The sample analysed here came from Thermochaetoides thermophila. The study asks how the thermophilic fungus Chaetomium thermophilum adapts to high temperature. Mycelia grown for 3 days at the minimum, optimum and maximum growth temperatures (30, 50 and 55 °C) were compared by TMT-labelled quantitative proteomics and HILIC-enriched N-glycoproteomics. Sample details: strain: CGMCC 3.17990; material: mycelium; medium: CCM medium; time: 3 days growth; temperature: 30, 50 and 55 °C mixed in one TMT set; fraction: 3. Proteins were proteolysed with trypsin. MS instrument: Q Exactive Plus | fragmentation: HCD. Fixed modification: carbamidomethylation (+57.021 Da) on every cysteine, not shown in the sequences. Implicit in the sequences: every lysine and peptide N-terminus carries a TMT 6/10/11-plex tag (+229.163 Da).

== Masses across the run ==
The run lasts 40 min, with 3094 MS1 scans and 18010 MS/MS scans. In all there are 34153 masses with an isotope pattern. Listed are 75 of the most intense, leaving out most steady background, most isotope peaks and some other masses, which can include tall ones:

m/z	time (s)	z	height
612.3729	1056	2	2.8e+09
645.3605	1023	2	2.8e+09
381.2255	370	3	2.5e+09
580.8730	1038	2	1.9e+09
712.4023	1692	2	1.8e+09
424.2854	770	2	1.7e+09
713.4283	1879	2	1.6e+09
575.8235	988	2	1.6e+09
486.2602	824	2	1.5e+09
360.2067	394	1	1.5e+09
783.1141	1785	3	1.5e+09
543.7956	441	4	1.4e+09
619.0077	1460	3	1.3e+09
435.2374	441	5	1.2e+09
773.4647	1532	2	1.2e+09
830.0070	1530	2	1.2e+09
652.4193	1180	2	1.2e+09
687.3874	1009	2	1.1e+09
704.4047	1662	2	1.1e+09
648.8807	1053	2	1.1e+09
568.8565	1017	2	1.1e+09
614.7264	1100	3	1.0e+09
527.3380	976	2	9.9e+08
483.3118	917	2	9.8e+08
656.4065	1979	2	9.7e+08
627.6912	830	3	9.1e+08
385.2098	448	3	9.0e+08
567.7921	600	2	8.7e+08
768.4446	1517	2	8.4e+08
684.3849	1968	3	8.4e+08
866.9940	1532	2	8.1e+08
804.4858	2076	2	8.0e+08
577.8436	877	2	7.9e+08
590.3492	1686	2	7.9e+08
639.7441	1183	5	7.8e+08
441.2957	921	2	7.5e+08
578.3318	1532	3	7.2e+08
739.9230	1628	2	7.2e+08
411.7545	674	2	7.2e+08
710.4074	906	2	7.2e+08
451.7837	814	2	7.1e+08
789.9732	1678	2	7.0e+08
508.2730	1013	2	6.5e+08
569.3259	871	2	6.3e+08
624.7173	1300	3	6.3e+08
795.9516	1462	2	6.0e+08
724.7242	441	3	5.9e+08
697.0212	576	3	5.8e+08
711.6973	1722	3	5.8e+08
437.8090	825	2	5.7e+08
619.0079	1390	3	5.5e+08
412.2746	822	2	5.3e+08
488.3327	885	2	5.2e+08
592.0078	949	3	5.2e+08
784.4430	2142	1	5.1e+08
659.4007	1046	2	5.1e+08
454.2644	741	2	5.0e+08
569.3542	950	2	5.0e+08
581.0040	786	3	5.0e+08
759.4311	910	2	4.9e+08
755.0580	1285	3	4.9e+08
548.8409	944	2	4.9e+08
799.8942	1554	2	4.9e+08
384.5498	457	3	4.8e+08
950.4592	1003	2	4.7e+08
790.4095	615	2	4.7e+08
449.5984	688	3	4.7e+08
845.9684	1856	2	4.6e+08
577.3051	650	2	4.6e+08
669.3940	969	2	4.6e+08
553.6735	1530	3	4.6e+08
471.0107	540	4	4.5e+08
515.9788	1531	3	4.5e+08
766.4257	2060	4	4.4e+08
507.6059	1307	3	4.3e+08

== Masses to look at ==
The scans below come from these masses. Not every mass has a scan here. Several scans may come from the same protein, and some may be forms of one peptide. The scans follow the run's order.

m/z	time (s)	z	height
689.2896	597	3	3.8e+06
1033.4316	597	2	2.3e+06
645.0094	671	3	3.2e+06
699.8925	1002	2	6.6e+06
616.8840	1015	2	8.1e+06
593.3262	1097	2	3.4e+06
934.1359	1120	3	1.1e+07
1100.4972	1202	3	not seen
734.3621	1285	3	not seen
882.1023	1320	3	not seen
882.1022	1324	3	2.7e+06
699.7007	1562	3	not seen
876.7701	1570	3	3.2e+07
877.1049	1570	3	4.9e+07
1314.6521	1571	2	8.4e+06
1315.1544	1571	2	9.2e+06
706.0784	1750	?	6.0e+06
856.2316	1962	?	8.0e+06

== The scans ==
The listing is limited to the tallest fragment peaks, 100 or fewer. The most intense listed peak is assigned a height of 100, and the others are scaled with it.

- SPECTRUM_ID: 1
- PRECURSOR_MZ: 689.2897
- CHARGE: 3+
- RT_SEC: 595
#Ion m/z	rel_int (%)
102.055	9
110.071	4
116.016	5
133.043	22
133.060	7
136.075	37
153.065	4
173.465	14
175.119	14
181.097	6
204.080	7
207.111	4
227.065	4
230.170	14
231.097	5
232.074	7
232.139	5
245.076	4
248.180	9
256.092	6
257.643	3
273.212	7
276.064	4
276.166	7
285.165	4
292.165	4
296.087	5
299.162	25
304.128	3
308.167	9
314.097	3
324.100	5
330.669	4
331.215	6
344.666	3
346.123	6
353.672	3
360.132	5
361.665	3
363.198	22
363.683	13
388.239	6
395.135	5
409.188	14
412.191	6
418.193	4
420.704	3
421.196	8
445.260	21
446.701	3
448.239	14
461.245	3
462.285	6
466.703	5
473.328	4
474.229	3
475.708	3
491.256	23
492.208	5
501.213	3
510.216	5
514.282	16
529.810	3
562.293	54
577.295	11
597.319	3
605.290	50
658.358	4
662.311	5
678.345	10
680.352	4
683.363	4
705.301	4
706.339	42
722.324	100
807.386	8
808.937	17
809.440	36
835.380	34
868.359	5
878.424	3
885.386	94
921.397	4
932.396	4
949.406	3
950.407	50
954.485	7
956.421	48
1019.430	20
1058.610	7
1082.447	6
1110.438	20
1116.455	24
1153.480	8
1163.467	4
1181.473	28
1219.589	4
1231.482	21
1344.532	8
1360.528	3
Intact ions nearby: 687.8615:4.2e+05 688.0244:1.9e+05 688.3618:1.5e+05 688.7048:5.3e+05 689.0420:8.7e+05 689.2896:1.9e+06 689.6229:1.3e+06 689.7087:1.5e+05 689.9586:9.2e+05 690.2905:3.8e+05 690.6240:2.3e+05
ID: TGGCTEDCAYCAQSTR
Match probability: 99%
Protein: biotin synthase (CTHT_0019570, G0S341, Chaetomium thermophilum)
Peak assignments:
- 102.06: imm(E)
- 133.04: imm(C(cam))
- 136.08: imm(Y)
- 175.12: y1
- 204.08: internal CA-28
- 227.07: internal ED-18
- 230.17: whole tag
- 231.10: internal TE
- 232.07: internal CA
- 245.08: internal ED
- 276.06: internal DC
- 276.17: y2
- 324.10: internal YC
- 331.22: b1
- 346.12: internal TED
- 360.13: internal CAQ
- 361.67: y6(2+)
- 363.20: y3
- 388.24: b2
- 395.14: internal CAY
- 445.26: b3
- 474.23: y4-17
- 491.26: y4
- 562.29: y5
- 577.30: a4
- 605.29: b4
- 678.35: a5
- 705.30: y6-17
- 706.34: b5
- 722.32: y6
- 807.39: a6
- 835.38: b6
- 868.36: y7-17
- 885.39: y7
- 932.40: b7-18
- 950.41: b7
- 956.42: y8
- 1082.45: a8
- 1110.44: b8
- 1116.46: y9
- 1153.48: a9
- 1163.47: b9-18
- 1181.47: b9
- 1231.48: y10
- 1344.53: b10
- 1360.53: y11

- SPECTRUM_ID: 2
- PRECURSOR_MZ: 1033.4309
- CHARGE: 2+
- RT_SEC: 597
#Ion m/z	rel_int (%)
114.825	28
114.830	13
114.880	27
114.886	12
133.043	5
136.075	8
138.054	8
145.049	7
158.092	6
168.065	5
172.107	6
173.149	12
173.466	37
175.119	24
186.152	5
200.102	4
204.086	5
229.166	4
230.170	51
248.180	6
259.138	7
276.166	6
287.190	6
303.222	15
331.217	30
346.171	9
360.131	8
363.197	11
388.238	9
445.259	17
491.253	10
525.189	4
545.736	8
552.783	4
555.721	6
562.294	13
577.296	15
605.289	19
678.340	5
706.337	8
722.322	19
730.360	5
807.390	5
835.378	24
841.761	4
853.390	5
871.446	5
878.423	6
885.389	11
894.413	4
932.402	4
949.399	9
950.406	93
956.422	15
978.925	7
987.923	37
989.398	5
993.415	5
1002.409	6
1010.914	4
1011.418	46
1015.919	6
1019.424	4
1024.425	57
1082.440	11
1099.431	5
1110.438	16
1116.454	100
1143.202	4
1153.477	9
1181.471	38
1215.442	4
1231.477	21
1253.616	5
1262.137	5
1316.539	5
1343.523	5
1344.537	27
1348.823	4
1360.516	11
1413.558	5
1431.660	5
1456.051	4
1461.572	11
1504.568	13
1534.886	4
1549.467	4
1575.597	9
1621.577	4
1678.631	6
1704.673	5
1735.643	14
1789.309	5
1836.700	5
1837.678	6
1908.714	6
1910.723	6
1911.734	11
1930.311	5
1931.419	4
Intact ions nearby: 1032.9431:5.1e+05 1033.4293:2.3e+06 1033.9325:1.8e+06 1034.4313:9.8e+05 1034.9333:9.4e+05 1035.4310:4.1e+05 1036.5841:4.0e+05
Same neutral mass as scan 1, at another charge and at about the same time. Recurring here: that scan's y4, y5, y6, y7, y8, y9, y10 and y11.
ID: TGGCTEDCAYCAQSTR
Match probability: 99%
Protein: biotin synthase (CTHT_0019570, G0S341, Chaetomium thermophilum)
Peak assignments:
- 133.04: imm(C(cam))
- 136.08: imm(Y)
- 158.09: y1-17
- 172.11: internal AQ-28
- 175.12: y1
- 200.10: internal AQ
- 230.17: whole tag
- 259.14: y2-17
- 276.17: y2
- 303.22: a1
- 331.22: b1
- 346.17: y3-17
- 360.13: internal CAQ
- 363.20: y3
- 388.24: b2
- 445.26: b3
- 491.25: y4
- 562.29: y5
- 577.30: a4
- 605.29: b4
- 678.34: a5
- 706.34: b5
- 722.32: y6
- 807.39: a6
- 835.38: b6
- 885.39: y7
- 932.40: b7-18
- 950.41: b7
- 956.42: y8
- 1024.43: precursor-18(2+)
- 1082.44: a8
- 1099.43: y9-17
- 1110.44: b8
- 1116.45: y9
- 1153.48: a9
- 1181.47: b9
- 1231.48: y10
- 1316.54: a10
- 1344.54: b10
- 1360.52: y11
- 1461.57: y12
- 1504.57: b11
- 1575.60: b12
- 1678.63: y14
- 1735.64: y15

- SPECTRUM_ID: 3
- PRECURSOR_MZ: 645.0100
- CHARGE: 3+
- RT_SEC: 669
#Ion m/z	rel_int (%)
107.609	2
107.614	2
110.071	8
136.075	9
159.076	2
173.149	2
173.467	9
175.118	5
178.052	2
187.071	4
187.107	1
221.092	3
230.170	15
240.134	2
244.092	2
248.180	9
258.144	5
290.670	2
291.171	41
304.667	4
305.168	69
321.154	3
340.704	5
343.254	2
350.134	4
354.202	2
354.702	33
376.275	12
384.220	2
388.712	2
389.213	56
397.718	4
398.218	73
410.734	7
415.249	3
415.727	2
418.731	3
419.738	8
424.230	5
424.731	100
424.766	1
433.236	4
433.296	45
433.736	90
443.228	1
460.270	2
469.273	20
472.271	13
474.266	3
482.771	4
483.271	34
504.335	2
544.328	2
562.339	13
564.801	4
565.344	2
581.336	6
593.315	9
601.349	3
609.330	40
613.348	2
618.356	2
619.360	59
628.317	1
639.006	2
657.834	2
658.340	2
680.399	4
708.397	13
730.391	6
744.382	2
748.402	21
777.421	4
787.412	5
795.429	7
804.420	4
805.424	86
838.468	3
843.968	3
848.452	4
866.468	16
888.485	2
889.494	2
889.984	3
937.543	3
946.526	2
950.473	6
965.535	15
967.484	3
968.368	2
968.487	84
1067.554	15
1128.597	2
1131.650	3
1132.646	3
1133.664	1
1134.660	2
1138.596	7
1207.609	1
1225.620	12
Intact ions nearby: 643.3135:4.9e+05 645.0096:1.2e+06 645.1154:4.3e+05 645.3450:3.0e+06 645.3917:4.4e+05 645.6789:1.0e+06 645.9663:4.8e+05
ID: GQGHVSAVYGEGEGK
Match probability: 99%
Protein: glutamate-5-semialdehyde dehydrogenase (CTHT_0051500, G0SDE5, Chaetomium thermophilum)
Peak assignments:
- 110.07: imm(H)
- 136.08: imm(Y)
- 159.08: internal SA
- 187.07: internal GE
- 187.11: internal VS
- 221.09: internal YG
- 230.17: whole tag
- 240.13: internal VSA-18
- 244.09: internal GEG
- 258.14: internal VSA
- 305.17: b4(2+)
- 350.13: internal YGE
- 354.70: b5(2+)
- 376.28: y1
- 389.21: b6-18(2+)
- 398.22: b6(2+)
- 415.25: b2
- 424.73: b7-18(2+)
- 433.30: y2
- 433.74: b7(2+)
- 472.27: b3
- 474.27: b8-18(2+)
- 483.27: b8(2+)
- 544.33: y3-18
- 562.34: y3
- 564.80: b9(2+)
- 581.34: a4
- 593.32: b10(2+)
- 601.35: y4-18
- 609.33: b4
- 619.36: y4
- 639.01: precursor-18(3+)
- 657.83: b11(2+)
- 658.34: b11(2+) 13C
- 680.40: a5
- 708.40: b5
- 730.39: y5-18
- 748.40: y5
- 777.42: b6-18
- 787.41: y6-18
- 795.43: b6
- 805.42: y6
- 838.47: a7
- 848.45: b7-18
- 866.47: b7
- 937.54: a8
- 950.47: y7-18
- 965.54: b8
- 968.49: y7
- 1067.55: y8
- 1128.60: b9
- 1138.60: y9
- 1207.61: y10-18
- 1225.62: y10

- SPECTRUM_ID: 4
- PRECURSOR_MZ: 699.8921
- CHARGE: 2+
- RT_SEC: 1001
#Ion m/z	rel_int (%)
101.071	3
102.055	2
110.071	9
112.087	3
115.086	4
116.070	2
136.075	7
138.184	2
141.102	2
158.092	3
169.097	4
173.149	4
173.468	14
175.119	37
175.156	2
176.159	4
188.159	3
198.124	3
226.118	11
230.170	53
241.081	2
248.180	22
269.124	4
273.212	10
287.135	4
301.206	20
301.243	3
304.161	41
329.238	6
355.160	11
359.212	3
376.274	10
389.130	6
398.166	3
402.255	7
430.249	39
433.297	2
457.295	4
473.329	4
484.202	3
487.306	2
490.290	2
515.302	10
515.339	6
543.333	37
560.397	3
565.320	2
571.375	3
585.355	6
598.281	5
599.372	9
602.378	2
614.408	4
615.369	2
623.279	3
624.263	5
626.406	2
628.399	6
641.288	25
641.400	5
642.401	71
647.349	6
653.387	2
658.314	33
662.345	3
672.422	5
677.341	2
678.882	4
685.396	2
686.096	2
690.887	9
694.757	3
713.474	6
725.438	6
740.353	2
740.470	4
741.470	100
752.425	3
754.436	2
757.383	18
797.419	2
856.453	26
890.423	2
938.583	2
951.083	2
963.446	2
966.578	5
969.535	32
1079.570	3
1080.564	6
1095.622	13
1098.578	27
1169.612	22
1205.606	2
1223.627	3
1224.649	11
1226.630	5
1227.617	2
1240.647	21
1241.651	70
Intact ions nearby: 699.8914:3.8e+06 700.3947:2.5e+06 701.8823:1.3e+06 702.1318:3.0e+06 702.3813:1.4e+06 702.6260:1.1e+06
ID: AEIVVPQEER
Match probability: 99%
Protein: Putative transporter protein (CTHT_0038510, G0S8L5, Chaetomium thermophilum)
Peak assignments:
- 101.07: imm(Q)
- 102.06: imm(E)
- 112.09: imm(R-17)
- 158.09: y1-17
- 175.12: y1
- 198.12: internal PQ-28
- 226.12: internal PQ
- 230.17: whole tag
- 273.21: a1
- 287.14: y2-17
- 301.21: b1
- 304.16: y2
- 355.16: internal PQE
- 402.26: a2
- 430.25: b2
- 484.20: internal PQEE
- 515.34: a3
- 543.33: b3
- 614.41: a4
- 641.29: y5-17
- 642.40: b4
- 658.31: y5
- 690.89: precursor-18(2+)
- 713.47: a5
- 740.35: y6-17
- 741.47: b5
- 757.38: y6
- 856.45: y7
- 938.58: a7
- 966.58: b7
- 969.54: y8
- 1080.56: y9-18
- 1095.62: b8
- 1098.58: y9

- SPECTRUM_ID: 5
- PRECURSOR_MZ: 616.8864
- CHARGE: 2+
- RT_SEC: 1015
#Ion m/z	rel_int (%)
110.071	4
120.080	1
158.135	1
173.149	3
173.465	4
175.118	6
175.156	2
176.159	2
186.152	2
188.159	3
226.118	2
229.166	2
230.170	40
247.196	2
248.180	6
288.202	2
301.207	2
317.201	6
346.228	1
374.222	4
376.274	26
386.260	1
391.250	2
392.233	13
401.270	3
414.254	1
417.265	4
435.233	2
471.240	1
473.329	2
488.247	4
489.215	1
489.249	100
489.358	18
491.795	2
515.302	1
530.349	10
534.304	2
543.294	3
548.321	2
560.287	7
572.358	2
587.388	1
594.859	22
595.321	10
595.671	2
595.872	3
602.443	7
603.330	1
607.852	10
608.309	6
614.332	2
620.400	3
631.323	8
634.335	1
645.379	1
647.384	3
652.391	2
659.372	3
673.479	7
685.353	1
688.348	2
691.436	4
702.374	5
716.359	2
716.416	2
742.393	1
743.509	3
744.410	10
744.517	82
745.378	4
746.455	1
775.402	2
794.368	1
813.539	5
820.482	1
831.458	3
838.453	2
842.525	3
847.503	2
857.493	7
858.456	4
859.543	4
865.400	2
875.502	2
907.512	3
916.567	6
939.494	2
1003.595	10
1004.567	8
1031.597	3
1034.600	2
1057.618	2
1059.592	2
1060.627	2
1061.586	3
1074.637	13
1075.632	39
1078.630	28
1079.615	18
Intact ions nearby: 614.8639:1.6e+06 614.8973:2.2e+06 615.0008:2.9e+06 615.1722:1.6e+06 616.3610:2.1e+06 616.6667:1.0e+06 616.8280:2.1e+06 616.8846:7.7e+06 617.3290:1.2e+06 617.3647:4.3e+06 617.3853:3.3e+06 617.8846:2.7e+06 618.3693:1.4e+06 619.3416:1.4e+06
ID: SGN(deam)AAILK
Match probability: 90%
Protein: glutamate-5-semialdehyde dehydrogenase (CTHT_0051500, G0SDE5, Chaetomium thermophilum)
Peak assignments:
- 230.17: whole tag
- 317.20: b1
- 346.23: a2
- 374.22: b2
- 376.27: y1
- 471.24: b3-18
- 489.25: b3
- 489.36: y2
- 560.29: b4
- 602.44: y3
- 603.33: a5
- 631.32: b5
- 673.48: y4
- 716.42: a6
- 744.41: b6
- 744.52: y5
- 857.49: b7
- 859.54: y6
- 916.57: y7

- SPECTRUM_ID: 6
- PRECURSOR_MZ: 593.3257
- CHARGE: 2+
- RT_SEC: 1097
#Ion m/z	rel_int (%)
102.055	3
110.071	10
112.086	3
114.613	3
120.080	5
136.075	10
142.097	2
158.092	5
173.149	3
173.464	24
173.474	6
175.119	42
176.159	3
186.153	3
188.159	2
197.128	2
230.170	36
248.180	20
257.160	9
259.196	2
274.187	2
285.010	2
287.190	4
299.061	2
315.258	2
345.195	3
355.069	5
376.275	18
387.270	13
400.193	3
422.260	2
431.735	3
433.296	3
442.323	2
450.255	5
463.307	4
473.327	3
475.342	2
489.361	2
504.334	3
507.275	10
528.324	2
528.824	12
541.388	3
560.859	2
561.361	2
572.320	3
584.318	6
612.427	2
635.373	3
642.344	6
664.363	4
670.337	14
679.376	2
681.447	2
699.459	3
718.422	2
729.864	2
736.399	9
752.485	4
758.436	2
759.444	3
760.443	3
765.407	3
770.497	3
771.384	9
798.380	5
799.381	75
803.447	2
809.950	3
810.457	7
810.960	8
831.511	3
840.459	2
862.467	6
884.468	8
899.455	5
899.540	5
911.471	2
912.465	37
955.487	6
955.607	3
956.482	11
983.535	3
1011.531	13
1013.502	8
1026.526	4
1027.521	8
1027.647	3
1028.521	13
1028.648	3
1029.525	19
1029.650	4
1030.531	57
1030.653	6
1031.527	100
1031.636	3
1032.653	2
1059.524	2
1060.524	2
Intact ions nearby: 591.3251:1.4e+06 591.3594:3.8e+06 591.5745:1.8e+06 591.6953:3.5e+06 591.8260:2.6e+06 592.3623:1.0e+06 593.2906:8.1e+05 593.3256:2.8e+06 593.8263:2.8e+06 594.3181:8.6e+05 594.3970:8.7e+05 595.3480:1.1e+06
ID: GYGYEIVR
Match probability: 99%
Protein: Pyrroloquinoline quinone-dependent pyranose dehydrogenase beta-propeller domain-containing protein (CTHT_0064430, G0SEP0, Chaetomium thermophilum)
Peak assignments:
- 102.06: imm(E)
- 112.09: imm(R-17)
- 136.08: imm(Y)
- 158.09: y1-17
- 175.12: y1
- 230.17: whole tag
- 257.16: y2-17
- 259.20: a1
- 274.19: y2
- 287.19: b1
- 387.27: y3
- 422.26: a2
- 450.26: b2
- 507.28: b3
- 584.32: precursor-18(2+)
- 642.34: a4
- 670.34: b4
- 679.38: y5
- 736.40: y6
- 771.38: a5
- 799.38: b5
- 884.47: a6
- 899.46: y7
- 912.47: b6
- 983.54: a7
- 1011.53: b7

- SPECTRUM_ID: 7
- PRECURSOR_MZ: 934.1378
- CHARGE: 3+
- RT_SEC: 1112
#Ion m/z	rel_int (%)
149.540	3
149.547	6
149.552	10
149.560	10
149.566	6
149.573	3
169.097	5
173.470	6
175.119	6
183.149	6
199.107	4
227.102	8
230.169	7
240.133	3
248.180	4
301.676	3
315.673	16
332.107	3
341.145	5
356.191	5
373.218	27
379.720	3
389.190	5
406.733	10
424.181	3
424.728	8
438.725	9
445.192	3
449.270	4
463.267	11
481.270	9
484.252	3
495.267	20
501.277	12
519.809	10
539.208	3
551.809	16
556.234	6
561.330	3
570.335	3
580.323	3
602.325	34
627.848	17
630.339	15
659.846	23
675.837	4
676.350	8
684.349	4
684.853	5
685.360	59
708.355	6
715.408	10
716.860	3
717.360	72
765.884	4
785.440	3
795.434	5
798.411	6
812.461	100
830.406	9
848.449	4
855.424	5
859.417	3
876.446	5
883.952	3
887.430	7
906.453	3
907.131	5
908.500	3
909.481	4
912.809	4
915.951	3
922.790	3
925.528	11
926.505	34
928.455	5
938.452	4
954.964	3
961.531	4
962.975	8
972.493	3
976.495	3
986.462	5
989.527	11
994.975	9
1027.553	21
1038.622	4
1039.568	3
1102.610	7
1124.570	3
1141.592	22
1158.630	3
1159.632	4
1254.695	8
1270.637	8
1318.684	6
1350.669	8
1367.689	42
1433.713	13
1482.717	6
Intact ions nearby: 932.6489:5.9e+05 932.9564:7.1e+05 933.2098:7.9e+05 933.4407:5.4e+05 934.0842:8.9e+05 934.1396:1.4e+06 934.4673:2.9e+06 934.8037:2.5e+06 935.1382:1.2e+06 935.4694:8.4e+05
ID: REDM(ox)VILTDDPENTNPITQPTR
Match probability: 99%
Protein: Peptidase C14 caspase domain-containing protein (CTHT_0074520, G0SI51, Chaetomium thermophilum)
Peak assignments:
- 175.12: y1
- 199.11: internal PT
- 227.10: internal PE
- 230.17: whole tag
- 315.67: b3(2+)
- 332.11: internal TDD
- 341.15: internal PEN
- 356.19: y3-17
- 373.22: y3
- 389.19: b4(2+)
- 406.73: y7(2+)
- 438.73: b5(2+)
- 445.19: internal LTDD
- 484.25: y4-17
- 495.27: b6(2+)
- 501.28: y4
- 551.81: b7(2+)
- 556.23: internal PENTN
- 602.33: y5
- 630.34: b3
- 659.85: b9(2+)
- 675.84: y12-17(2+)
- 684.35: y12(2+)
- 684.85: y12(2+) 13C
- 708.36: b10-18(2+)
- 715.41: y6
- 717.36: b10(2+)
- 765.88: b11(2+)
- 795.43: y7-17
- 812.46: y7
- 830.41: b12(2+)
- 848.45: a5
- 859.42: b5-17
- 876.45: b5
- 887.43: b13(2+)
- 908.50: y8-18
- 909.48: y8-17
- 912.81: precursor-64(3+)
- 925.53: b6-64
- 926.51: y8
- 928.46: precursor-17(3+)
- 961.53: a6
- 962.98: y17(2+)
- 972.49: b6-17
- 986.46: b15-17(2+)
- 989.53: b6
- 994.98: b15(2+)
- 1027.55: y9
- 1102.61: b7
- 1124.57: y10-17
- 1141.59: y10
- 1254.70: b9-64
- 1270.64: y11
- 1318.68: b9
- 1350.67: y12-17
- 1367.69: y12
- 1433.71: b10
- 1482.72: y13

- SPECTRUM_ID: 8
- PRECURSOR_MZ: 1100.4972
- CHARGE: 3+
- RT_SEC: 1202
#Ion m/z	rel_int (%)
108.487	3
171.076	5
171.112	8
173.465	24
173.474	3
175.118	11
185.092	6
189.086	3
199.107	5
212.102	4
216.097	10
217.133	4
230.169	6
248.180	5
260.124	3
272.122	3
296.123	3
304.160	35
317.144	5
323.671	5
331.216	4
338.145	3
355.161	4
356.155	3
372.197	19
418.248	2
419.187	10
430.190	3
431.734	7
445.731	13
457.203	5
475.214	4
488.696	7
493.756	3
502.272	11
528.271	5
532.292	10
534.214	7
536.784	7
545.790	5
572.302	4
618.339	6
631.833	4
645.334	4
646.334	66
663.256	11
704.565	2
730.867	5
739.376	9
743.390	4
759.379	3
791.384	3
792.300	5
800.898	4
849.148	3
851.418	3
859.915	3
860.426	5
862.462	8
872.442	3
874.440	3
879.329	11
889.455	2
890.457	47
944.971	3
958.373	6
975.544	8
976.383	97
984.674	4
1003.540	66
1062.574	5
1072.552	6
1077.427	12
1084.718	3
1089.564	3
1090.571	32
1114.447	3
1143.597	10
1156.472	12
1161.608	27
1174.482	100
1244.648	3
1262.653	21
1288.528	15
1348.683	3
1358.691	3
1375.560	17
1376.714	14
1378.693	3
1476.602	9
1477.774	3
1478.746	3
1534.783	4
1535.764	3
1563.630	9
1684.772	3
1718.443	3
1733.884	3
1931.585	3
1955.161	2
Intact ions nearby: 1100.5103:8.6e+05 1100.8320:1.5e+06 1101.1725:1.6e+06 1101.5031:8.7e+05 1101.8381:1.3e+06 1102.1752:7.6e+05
ID: TSNNPFLSATNTGTTSTSNPTPSEEDDER
Match probability: 99%
Protein: WW domain-containing protein (CTHT_0008600, G0S036, Chaetomium thermophilum)
Peak assignments:
- 171.08: internal TS-18
- 171.11: internal PT-28
- 175.12: y1
- 185.09: internal PS
- 189.09: internal TS
- 199.11: internal PT
- 212.10: internal NP
- 216.10: internal TN
- 230.17: whole tag
- 260.12: internal SAT
- 304.16: y2
- 317.14: internal TNT
- 331.22: b1
- 418.25: b2
- 419.19: y3
- 488.70: y8(2+)
- 532.29: b3
- 534.21: y4
- 618.34: a4
- 646.33: b4
- 663.26: y5
- 743.39: b5
- 792.30: y6
- 862.46: a6
- 872.44: b6-18
- 879.33: y7
- 890.46: b6
- 958.37: y8-18
- 975.54: a7
- 976.38: y8
- 1003.54: b7
- 1062.57: a8
- 1072.55: b8-18
- 1077.43: y9
- 1090.57: b8
- 1143.60: b9-18
- 1156.47: y10-18
- 1161.61: b9
- 1174.48: y10
- 1244.65: b10-18
- 1262.65: b10
- 1288.53: y11
- 1358.69: b11-18
- 1375.56: y12
- 1476.60: y13
- 1534.78: b13
- 1563.63: y14

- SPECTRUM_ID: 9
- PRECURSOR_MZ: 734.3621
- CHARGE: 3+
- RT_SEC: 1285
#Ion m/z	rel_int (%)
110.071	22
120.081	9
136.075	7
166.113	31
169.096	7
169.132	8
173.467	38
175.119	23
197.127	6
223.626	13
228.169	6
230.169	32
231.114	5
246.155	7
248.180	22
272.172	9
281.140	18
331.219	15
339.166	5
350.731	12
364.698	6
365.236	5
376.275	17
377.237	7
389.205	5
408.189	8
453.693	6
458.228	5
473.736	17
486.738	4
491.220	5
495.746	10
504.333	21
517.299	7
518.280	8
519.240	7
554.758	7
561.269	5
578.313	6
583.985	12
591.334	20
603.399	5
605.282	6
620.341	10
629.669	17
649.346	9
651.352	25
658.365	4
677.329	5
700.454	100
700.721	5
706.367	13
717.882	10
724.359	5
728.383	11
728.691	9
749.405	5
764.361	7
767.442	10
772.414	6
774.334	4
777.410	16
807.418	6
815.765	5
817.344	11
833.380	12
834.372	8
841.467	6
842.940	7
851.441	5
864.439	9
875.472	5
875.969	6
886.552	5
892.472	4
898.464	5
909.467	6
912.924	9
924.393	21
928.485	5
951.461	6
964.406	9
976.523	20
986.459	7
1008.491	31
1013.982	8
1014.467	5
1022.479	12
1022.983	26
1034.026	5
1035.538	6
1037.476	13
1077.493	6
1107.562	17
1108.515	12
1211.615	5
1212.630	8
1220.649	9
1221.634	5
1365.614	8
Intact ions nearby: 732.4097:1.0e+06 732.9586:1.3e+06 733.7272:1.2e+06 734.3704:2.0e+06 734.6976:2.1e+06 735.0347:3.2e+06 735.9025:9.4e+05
ID: FGGSAGASSGVLFSADDDRR
Match probability: 99%
Protein: Putative late golgi protein (CTHT_0067830, G0SGW7, Chaetomium thermophilum)
Peak assignments:
- 120.08: imm(F)
- 166.11: y2(2+)
- 175.12: y1
- 223.63: y3(2+)
- 230.17: whole tag
- 281.14: y4(2+)
- 331.22: y2
- 377.24: b1
- 491.22: y8(2+)
- 561.27: y4
- 578.31: b4
- 649.35: b5
- 706.37: b6
- 728.69: precursor-17(3+)
- 777.41: b7
- 817.34: y7-17
- 834.37: y7
- 864.44: b8
- 912.92: y19(2+)
- 951.46: b9
- 964.41: y8-17
- 1008.49: b10
- 1013.98: b19(2+)
- 1077.49: y9-17
- 1107.56: b11
- 1220.65: b12

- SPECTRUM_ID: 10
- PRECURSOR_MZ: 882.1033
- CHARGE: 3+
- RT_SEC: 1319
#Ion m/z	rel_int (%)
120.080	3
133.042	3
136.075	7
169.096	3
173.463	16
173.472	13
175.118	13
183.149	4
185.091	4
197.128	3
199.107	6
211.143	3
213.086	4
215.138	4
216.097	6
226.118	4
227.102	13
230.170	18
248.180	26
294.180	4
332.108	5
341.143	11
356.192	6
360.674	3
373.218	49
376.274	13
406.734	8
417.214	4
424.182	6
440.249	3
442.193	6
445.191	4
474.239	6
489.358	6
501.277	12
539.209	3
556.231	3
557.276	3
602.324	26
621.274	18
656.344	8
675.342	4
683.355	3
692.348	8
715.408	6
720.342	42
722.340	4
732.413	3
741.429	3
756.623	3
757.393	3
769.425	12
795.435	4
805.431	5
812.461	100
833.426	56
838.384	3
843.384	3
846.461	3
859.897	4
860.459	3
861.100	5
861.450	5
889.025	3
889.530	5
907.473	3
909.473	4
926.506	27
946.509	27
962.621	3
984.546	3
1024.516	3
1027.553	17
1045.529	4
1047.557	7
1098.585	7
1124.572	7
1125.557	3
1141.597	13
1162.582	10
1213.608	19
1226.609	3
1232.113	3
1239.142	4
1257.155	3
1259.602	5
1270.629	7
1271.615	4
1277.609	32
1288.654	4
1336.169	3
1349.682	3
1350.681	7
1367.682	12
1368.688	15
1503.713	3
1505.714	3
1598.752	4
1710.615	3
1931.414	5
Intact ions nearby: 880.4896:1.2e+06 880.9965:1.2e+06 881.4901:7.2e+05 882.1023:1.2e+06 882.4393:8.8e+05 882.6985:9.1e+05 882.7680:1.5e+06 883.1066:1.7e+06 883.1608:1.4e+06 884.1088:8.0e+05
Compared with scan 7, the neutral mass is about 156.10 Da lighter. Recurring here: scan 7's y6, y7, y7(2+), y8, y9, y10, y11 and y12. Shifted by that mass: that scan's b3 to 474.24 (b2 here), b5 to 720.34 (b4 here), b6 to 833.43 (b5 here), b7 to 946.51 (b6 here), b9 to 1162.58 (b8 here).
ID: EDM(ox)VILTDDPENTNPITQPTR
Match probability: 99%
Protein: Peptidase C14 caspase domain-containing protein (CTHT_0074520, G0SI51, Chaetomium thermophilum)
Peak assignments:
- 175.12: y1
- 183.15: internal PI-28
- 185.09: internal DP-28
- 197.13: internal LT-18
- 199.11: internal PT
- 211.14: internal PI
- 213.09: internal DP
- 215.14: internal LT
- 216.10: internal NT
- 226.12: internal QP
- 227.10: internal PE
- 230.17: whole tag
- 332.11: internal TDD
- 341.14: internal PEN
- 356.19: y3-17
- 373.22: y3
- 406.73: y7(2+)
- 440.25: internal PITQ
- 442.19: internal PENT
- 445.19: internal LTDD
- 474.24: b2
- 501.28: y4
- 556.23: internal PENTN
- 557.28: b3-64
- 602.32: y5
- 621.27: b3
- 656.34: b4-64
- 675.34: y12-18(2+)
- 692.35: a4
- 715.41: y6
- 720.34: b4
- 769.43: b5-64
- 795.44: y7-17
- 805.43: a5
- 812.46: y7
- 833.43: b5
- 909.47: y8-17
- 926.51: y8
- 946.51: b6
- 1027.55: y9
- 1047.56: b7
- 1098.59: b8-64
- 1124.57: y10-17
- 1141.60: y10
- 1162.58: b8
- 1213.61: b9-64
- 1259.60: b9-18
- 1270.63: y11
- 1277.61: b9
- 1349.68: y12-18
- 1367.68: y12
- 1368.69: y12 13C
- 1503.71: b11

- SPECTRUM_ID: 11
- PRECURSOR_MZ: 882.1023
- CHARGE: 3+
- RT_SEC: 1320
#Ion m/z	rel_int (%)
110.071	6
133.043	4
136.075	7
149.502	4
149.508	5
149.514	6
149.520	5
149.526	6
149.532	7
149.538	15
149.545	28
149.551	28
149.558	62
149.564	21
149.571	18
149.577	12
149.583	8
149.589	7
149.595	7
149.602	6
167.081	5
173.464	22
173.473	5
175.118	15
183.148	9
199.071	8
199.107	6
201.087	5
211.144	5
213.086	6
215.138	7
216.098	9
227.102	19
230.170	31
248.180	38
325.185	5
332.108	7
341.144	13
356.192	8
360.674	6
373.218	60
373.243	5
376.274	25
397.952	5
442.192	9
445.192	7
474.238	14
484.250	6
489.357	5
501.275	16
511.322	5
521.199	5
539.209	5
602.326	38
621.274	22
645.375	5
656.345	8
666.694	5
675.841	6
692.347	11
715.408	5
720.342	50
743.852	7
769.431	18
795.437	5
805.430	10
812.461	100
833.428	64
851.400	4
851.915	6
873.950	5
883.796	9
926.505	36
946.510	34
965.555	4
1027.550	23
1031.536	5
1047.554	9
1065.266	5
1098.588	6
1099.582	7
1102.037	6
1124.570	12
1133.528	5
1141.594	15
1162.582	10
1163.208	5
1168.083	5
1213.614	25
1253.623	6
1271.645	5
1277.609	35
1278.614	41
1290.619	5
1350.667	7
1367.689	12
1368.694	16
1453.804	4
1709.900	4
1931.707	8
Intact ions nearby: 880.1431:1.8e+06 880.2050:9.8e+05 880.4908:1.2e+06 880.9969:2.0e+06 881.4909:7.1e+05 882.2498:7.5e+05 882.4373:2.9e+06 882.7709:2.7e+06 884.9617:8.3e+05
The same precursor as scan 10 and at about the same time. Shared peaks include that scan's y4, y5, y6, y7, y8, y9, y10 and y12.
ID: EDM(ox)VILTDDPENTNPITQPTR
Match probability: 99%
Protein: Peptidase C14 caspase domain-containing protein (CTHT_0074520, G0SI51, Chaetomium thermophilum)
Peak assignments:
- 175.12: y1
- 183.15: internal PI-28
- 199.11: internal PT
- 211.14: internal PI
- 213.09: internal DP
- 215.14: internal LT
- 216.10: internal NT
- 227.10: internal PE
- 230.17: whole tag
- 325.19: internal NPI
- 332.11: internal TDD
- 341.14: internal PEN
- 356.19: y3-17
- 373.22: y3
- 442.19: internal PENT
- 445.19: internal LTDD
- 474.24: b2
- 484.25: y4-17
- 501.28: y4
- 602.33: y5
- 621.27: b3
- 656.35: b4-64
- 675.84: y12-17(2+)
- 692.35: a4
- 715.41: y6
- 720.34: b4
- 769.43: b5-64
- 795.44: y7-17
- 805.43: a5
- 812.46: y7
- 833.43: b5
- 926.51: y8
- 946.51: b6
- 1027.55: y9
- 1047.55: b7
- 1098.59: b8-64
- 1099.58: b8-64 13C
- 1124.57: y10-17
- 1141.59: y10
- 1162.58: b8
- 1213.61: b9-64
- 1277.61: b9
- 1278.61: b9 13C
- 1350.67: y12-17
- 1367.69: y12
- 1368.69: y12 13C

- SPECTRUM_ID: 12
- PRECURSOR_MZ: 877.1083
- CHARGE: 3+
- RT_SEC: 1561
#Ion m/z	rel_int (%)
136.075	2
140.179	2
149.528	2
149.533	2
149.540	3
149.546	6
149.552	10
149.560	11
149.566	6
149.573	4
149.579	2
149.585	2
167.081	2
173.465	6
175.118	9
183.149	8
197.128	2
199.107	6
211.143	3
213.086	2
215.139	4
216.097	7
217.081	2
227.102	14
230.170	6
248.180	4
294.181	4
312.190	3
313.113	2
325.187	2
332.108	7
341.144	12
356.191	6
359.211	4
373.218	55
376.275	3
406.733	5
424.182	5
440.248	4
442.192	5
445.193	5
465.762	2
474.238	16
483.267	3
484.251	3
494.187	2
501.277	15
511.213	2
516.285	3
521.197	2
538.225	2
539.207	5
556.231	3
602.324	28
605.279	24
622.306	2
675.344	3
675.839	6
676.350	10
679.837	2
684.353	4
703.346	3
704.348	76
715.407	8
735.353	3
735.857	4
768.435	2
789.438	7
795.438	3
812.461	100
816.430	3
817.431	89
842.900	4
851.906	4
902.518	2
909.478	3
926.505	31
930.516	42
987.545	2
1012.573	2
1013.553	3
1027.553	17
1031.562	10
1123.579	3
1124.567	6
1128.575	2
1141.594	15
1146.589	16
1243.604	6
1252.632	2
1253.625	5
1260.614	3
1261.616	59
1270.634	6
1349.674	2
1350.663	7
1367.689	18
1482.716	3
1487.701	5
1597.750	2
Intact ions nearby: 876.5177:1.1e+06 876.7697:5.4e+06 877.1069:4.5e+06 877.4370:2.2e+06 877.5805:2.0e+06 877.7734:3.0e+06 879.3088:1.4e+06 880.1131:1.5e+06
ID: EDMVILTDDPENTNPITQPTR at M+1
Match probability: 99%
Protein: Peptidase C14 caspase domain-containing protein (CTHT_0074520, G0SI51, Chaetomium thermophilum)
Peak assignments:
- 175.12: y1
- 183.15: internal PI-28
- 197.13: internal LT-18
- 199.11: internal PT
- 211.14: internal PI
- 213.09: internal DP
- 215.14: internal LT
- 216.10: internal NT
- 217.08: internal TD
- 227.10: internal PE
- 230.17: whole tag
- 294.18: internal PIT-18
- 312.19: internal PIT
- 325.19: internal NPI
- 332.11: internal TDD
- 341.14: internal PEN
- 356.19: y3-17
- 359.21: b1
- 373.22: y3
- 406.73: y7(2+)
- 440.25: internal PITQ
- 442.19: internal PENT
- 445.19: internal LTDD
- 474.24: b2
- 483.27: y4-18
- 484.25: y4-17
- 501.28: y4
- 556.23: internal PENTN
- 602.32: y5
- 605.28: b3
- 675.34: y12-18(2+)
- 675.84: y12-17(2+)
- 676.35: a4
- 684.35: y12(2+)
- 704.35: b4
- 715.41: y6
- 789.44: a5
- 795.44: y7-17
- 812.46: y7
- 817.43: b5
- 902.52: a6
- 909.48: y8-17
- 926.51: y8
- 930.52: b6
- 1013.55: b7-18
- 1027.55: y9
- 1031.56: b7
- 1123.58: y10-18
- 1124.57: y10-17
- 1128.58: b8-18
- 1141.59: y10
- 1146.59: b8
- 1243.60: b9-18
- 1252.63: y11-18
- 1253.63: y11-18 13C
- 1261.62: b9
- 1270.63: y11
- 1349.67: y12-18
- 1350.66: y12-17
- 1367.69: y12
- 1482.72: y13
- 1487.70: b11
- 1597.75: y14

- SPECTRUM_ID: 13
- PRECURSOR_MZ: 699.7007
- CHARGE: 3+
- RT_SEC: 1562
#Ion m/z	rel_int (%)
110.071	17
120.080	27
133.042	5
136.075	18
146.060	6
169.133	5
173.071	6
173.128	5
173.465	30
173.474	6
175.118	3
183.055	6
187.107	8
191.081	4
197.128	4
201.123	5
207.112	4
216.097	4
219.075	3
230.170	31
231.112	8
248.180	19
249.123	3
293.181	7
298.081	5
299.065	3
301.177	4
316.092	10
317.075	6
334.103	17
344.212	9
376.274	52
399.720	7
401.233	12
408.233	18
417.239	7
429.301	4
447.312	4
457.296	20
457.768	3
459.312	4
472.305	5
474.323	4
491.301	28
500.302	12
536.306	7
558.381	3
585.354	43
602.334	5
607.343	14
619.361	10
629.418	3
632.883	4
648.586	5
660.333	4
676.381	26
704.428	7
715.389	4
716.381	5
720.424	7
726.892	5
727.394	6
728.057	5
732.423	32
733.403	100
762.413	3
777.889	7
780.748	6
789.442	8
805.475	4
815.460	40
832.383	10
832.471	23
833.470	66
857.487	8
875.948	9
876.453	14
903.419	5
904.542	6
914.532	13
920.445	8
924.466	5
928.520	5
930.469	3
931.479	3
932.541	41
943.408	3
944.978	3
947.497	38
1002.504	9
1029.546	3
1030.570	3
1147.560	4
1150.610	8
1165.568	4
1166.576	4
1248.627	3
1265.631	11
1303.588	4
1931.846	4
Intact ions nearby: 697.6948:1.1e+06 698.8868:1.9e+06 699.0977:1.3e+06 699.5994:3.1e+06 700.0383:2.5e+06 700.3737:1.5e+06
ID: NIQFTVW(diox)DVGGQDK
Match probability: 90%
Protein: ADP-ribosylation factor (CTHT_0058060, G0SCQ5, Chaetomium thermophilum)
Peak assignments:
- 120.08: imm(F)
- 173.13: internal TV-28
- 201.12: internal TV
- 230.17: whole tag
- 231.11: internal FT-18
- 249.12: internal FT
- 301.18: y3-18(2+)
- 334.10: internal W(diox)D
- 344.21: b1
- 376.27: y1
- 429.30: a2
- 457.30: b2
- 491.30: y2
- 585.35: b3
- 602.33: y3-17
- 619.36: y3
- 676.38: y4
- 704.43: a4
- 715.39: b4-17
- 716.38: y5-17
- 732.42: b4
- 733.40: y5
- 805.48: a5
- 815.46: b5-18
- 832.47: y6
- 833.47: b5
- 904.54: a6
- 914.53: b6-18
- 930.47: y7-17
- 931.48: y7-17 13C
- 932.54: b6
- 947.50: y7
- 1147.56: y8-18
- 1150.61: b7
- 1165.57: y8
- 1166.58: y8 13C
- 1265.63: b8

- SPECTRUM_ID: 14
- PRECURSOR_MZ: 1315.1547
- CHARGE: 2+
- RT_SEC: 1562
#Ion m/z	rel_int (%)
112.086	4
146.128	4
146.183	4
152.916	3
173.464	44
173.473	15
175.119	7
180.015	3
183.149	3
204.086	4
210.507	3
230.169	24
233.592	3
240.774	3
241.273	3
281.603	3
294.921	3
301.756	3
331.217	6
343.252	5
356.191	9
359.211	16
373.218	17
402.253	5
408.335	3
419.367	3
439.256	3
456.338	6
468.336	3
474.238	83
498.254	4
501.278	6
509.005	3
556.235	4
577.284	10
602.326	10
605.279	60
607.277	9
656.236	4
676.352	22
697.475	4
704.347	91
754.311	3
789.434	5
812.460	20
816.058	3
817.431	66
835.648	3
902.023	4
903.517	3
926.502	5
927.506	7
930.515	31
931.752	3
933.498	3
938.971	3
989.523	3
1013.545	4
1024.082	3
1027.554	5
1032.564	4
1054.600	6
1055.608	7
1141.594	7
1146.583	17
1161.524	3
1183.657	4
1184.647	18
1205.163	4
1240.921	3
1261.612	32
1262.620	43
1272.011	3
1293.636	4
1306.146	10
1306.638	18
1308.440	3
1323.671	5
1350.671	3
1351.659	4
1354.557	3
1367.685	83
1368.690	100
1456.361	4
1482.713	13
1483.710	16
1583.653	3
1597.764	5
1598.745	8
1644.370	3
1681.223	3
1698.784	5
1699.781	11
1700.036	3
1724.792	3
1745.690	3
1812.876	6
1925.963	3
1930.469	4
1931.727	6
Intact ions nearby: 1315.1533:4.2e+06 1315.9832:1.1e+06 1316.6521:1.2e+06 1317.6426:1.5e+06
ID: EDMVILTDDPENTNPITQPTR at M+1
Match probability: 99%
Protein: Peptidase C14 caspase domain-containing protein (CTHT_0074520, G0SI51, Chaetomium thermophilum)
Peak assignments:
- 112.09: imm(R-17)
- 175.12: y1
- 230.17: whole tag
- 331.22: a1
- 356.19: y3-17
- 359.21: b1
- 373.22: y3
- 474.24: b2
- 501.28: y4
- 556.24: internal PENTN
- 577.28: a3
- 602.33: y5
- 605.28: b3
- 676.35: a4
- 704.35: b4
- 789.43: a5
- 812.46: y7
- 817.43: b5
- 926.50: y8
- 927.51: y8 13C
- 930.52: b6
- 1013.55: b7-18
- 1027.55: y9
- 1141.59: y10
- 1146.58: b8
- 1261.61: b9
- 1262.62: b9 13C
- 1306.15: precursor-17(2+)
- 1306.64: precursor-17(2+) 13C
- 1350.67: y12-17
- 1367.69: y12
- 1368.69: y12 13C
- 1482.71: y13
- 1483.71: y13 13C
- 1698.78: y15
- 1699.78: y15 13C

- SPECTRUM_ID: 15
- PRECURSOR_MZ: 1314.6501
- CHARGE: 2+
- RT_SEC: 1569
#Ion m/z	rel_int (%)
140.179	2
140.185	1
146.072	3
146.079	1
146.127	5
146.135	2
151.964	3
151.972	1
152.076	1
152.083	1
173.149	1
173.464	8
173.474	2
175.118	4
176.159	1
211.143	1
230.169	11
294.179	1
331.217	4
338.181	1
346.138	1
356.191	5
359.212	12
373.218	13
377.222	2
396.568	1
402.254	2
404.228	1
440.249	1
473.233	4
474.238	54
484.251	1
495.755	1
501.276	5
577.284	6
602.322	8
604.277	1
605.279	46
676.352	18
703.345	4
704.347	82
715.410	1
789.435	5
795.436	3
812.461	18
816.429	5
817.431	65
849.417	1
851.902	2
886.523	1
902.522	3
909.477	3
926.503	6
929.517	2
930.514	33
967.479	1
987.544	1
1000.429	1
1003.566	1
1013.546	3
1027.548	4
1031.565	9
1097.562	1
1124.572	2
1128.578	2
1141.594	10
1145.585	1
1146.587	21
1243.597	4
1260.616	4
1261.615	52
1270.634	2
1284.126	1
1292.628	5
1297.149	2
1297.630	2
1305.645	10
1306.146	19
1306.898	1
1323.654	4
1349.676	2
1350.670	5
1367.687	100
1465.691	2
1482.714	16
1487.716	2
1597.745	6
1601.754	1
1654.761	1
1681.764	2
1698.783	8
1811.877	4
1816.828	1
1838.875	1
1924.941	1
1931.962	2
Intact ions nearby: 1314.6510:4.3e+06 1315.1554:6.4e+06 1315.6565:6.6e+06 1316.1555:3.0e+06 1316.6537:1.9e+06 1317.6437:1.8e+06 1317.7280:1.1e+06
Against scan 11, the neutral mass is about 16.00 Da lighter. Recurring here: scan 11's y4, y5, y6, y7, y8, y9, y10 and y12. Shifted by that mass: that scan's b3 to 605.28, b4 to 704.35, b5 to 817.43, b6 to 930.51, b7 to 1031.57.
ID: EDMVILTDDPENTNPITQPTR
Match probability: 99%
Protein: Peptidase C14 caspase domain-containing protein (CTHT_0074520, G0SI51, Chaetomium thermophilum)
Peak assignments:
- 175.12: y1
- 211.14: internal PI
- 230.17: whole tag
- 331.22: a1
- 356.19: y3-17
- 359.21: b1
- 373.22: y3
- 440.25: internal PITQ
- 474.24: b2
- 484.25: y4-17
- 501.28: y4
- 577.28: a3
- 602.32: y5
- 605.28: b3
- 676.35: a4
- 704.35: b4
- 715.41: y6
- 789.44: a5
- 795.44: y7-17
- 812.46: y7
- 817.43: b5
- 902.52: a6
- 909.48: y8-17
- 926.50: y8
- 930.51: b6
- 1003.57: a7
- 1013.55: b7-18
- 1027.55: y9
- 1031.57: b7
- 1124.57: y10-17
- 1128.58: b8-18
- 1141.59: y10
- 1146.59: b8
- 1243.60: b9-18
- 1261.62: b9
- 1270.63: y11
- 1305.65: precursor-18(2+)
- 1306.15: precursor-17(2+)
- 1349.68: y12-18
- 1350.67: y12-17
- 1367.69: y12
- 1465.69: y13-17
- 1482.71: y13
- 1487.72: b11
- 1597.75: y14
- 1601.75: b12
- 1681.76: y15-17
- 1698.78: y15
- 1811.88: y16
- 1816.83: b14
- 1924.94: y17

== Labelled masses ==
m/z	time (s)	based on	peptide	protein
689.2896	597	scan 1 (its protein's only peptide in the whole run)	TGGCTEDCAYCAQSTR	biotin synthase (G0S341) (rests on one peptide)
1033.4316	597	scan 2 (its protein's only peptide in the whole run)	TGGCTEDCAYCAQSTR	biotin synthase (G0S341) (rests on one peptide)
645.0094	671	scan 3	GQGHVSAVYGEGEGK	glutamate-5-semialdehyde dehydrogenase (G0SDE5)
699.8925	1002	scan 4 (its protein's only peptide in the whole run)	AEIVVPQEER	Putative transporter protein (G0S8L5) (rests on one peptide)
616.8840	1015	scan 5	SGN(deam)AAILK	glutamate-5-semialdehyde dehydrogenase (G0SDE5)
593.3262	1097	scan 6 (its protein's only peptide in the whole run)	GYGYEIVR	Pyrroloquinoline quinone-dependent pyranose dehydrogenase beta-propeller domain-containing protein (G0SEP0) (rests on one peptide)
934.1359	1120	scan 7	REDM(ox)VILTDDPENTNPITQPTR	Peptidase C14 caspase domain-containing protein (G0SI51)
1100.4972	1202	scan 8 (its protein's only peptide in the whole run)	TSNNPFLSATNTGTTSTSNPTPSEEDDER	WW domain-containing protein (G0S036) (rests on one peptide)
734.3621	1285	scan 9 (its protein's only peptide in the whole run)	FGGSAGASSGVLFSADDDRR	Putative late golgi protein (G0SGW7) (rests on one peptide)
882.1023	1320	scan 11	EDM(ox)VILTDDPENTNPITQPTR	Peptidase C14 caspase domain-containing protein (G0SI51)
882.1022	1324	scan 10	EDM(ox)VILTDDPENTNPITQPTR	Peptidase C14 caspase domain-containing protein (G0SI51)
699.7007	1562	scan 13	NIQFTVW(diox)DVGGQDK	ADP-ribosylation factor (G0SCQ5)
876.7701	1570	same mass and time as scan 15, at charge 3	EDMVILTDDPENTNPITQPTR	Peptidase C14 caspase domain-containing protein (G0SI51)
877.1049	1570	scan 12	EDMVILTDDPENTNPITQPTR at M+1	Peptidase C14 caspase domain-containing protein (G0SI51)
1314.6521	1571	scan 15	EDMVILTDDPENTNPITQPTR	Peptidase C14 caspase domain-containing protein (G0SI51)
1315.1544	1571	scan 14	EDMVILTDDPENTNPITQPTR at M+1	Peptidase C14 caspase domain-containing protein (G0SI51)
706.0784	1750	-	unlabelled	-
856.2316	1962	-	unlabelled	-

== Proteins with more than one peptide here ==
- Scans 3 and 5: 2 peptides of glutamate-5-semialdehyde dehydrogenase (CTHT_0051500, G0SDE5, Chaetomium thermophilum). These scans cover residues 147-154 and 422-436 of its 447 residues.
- Scans 7, 10, 11, 12, 14 and 15: 2 peptides of Peptidase C14 caspase domain-containing protein (CTHT_0074520, G0SI51, Chaetomium thermophilum). These scans cover residues 155-176 of its 412 residues.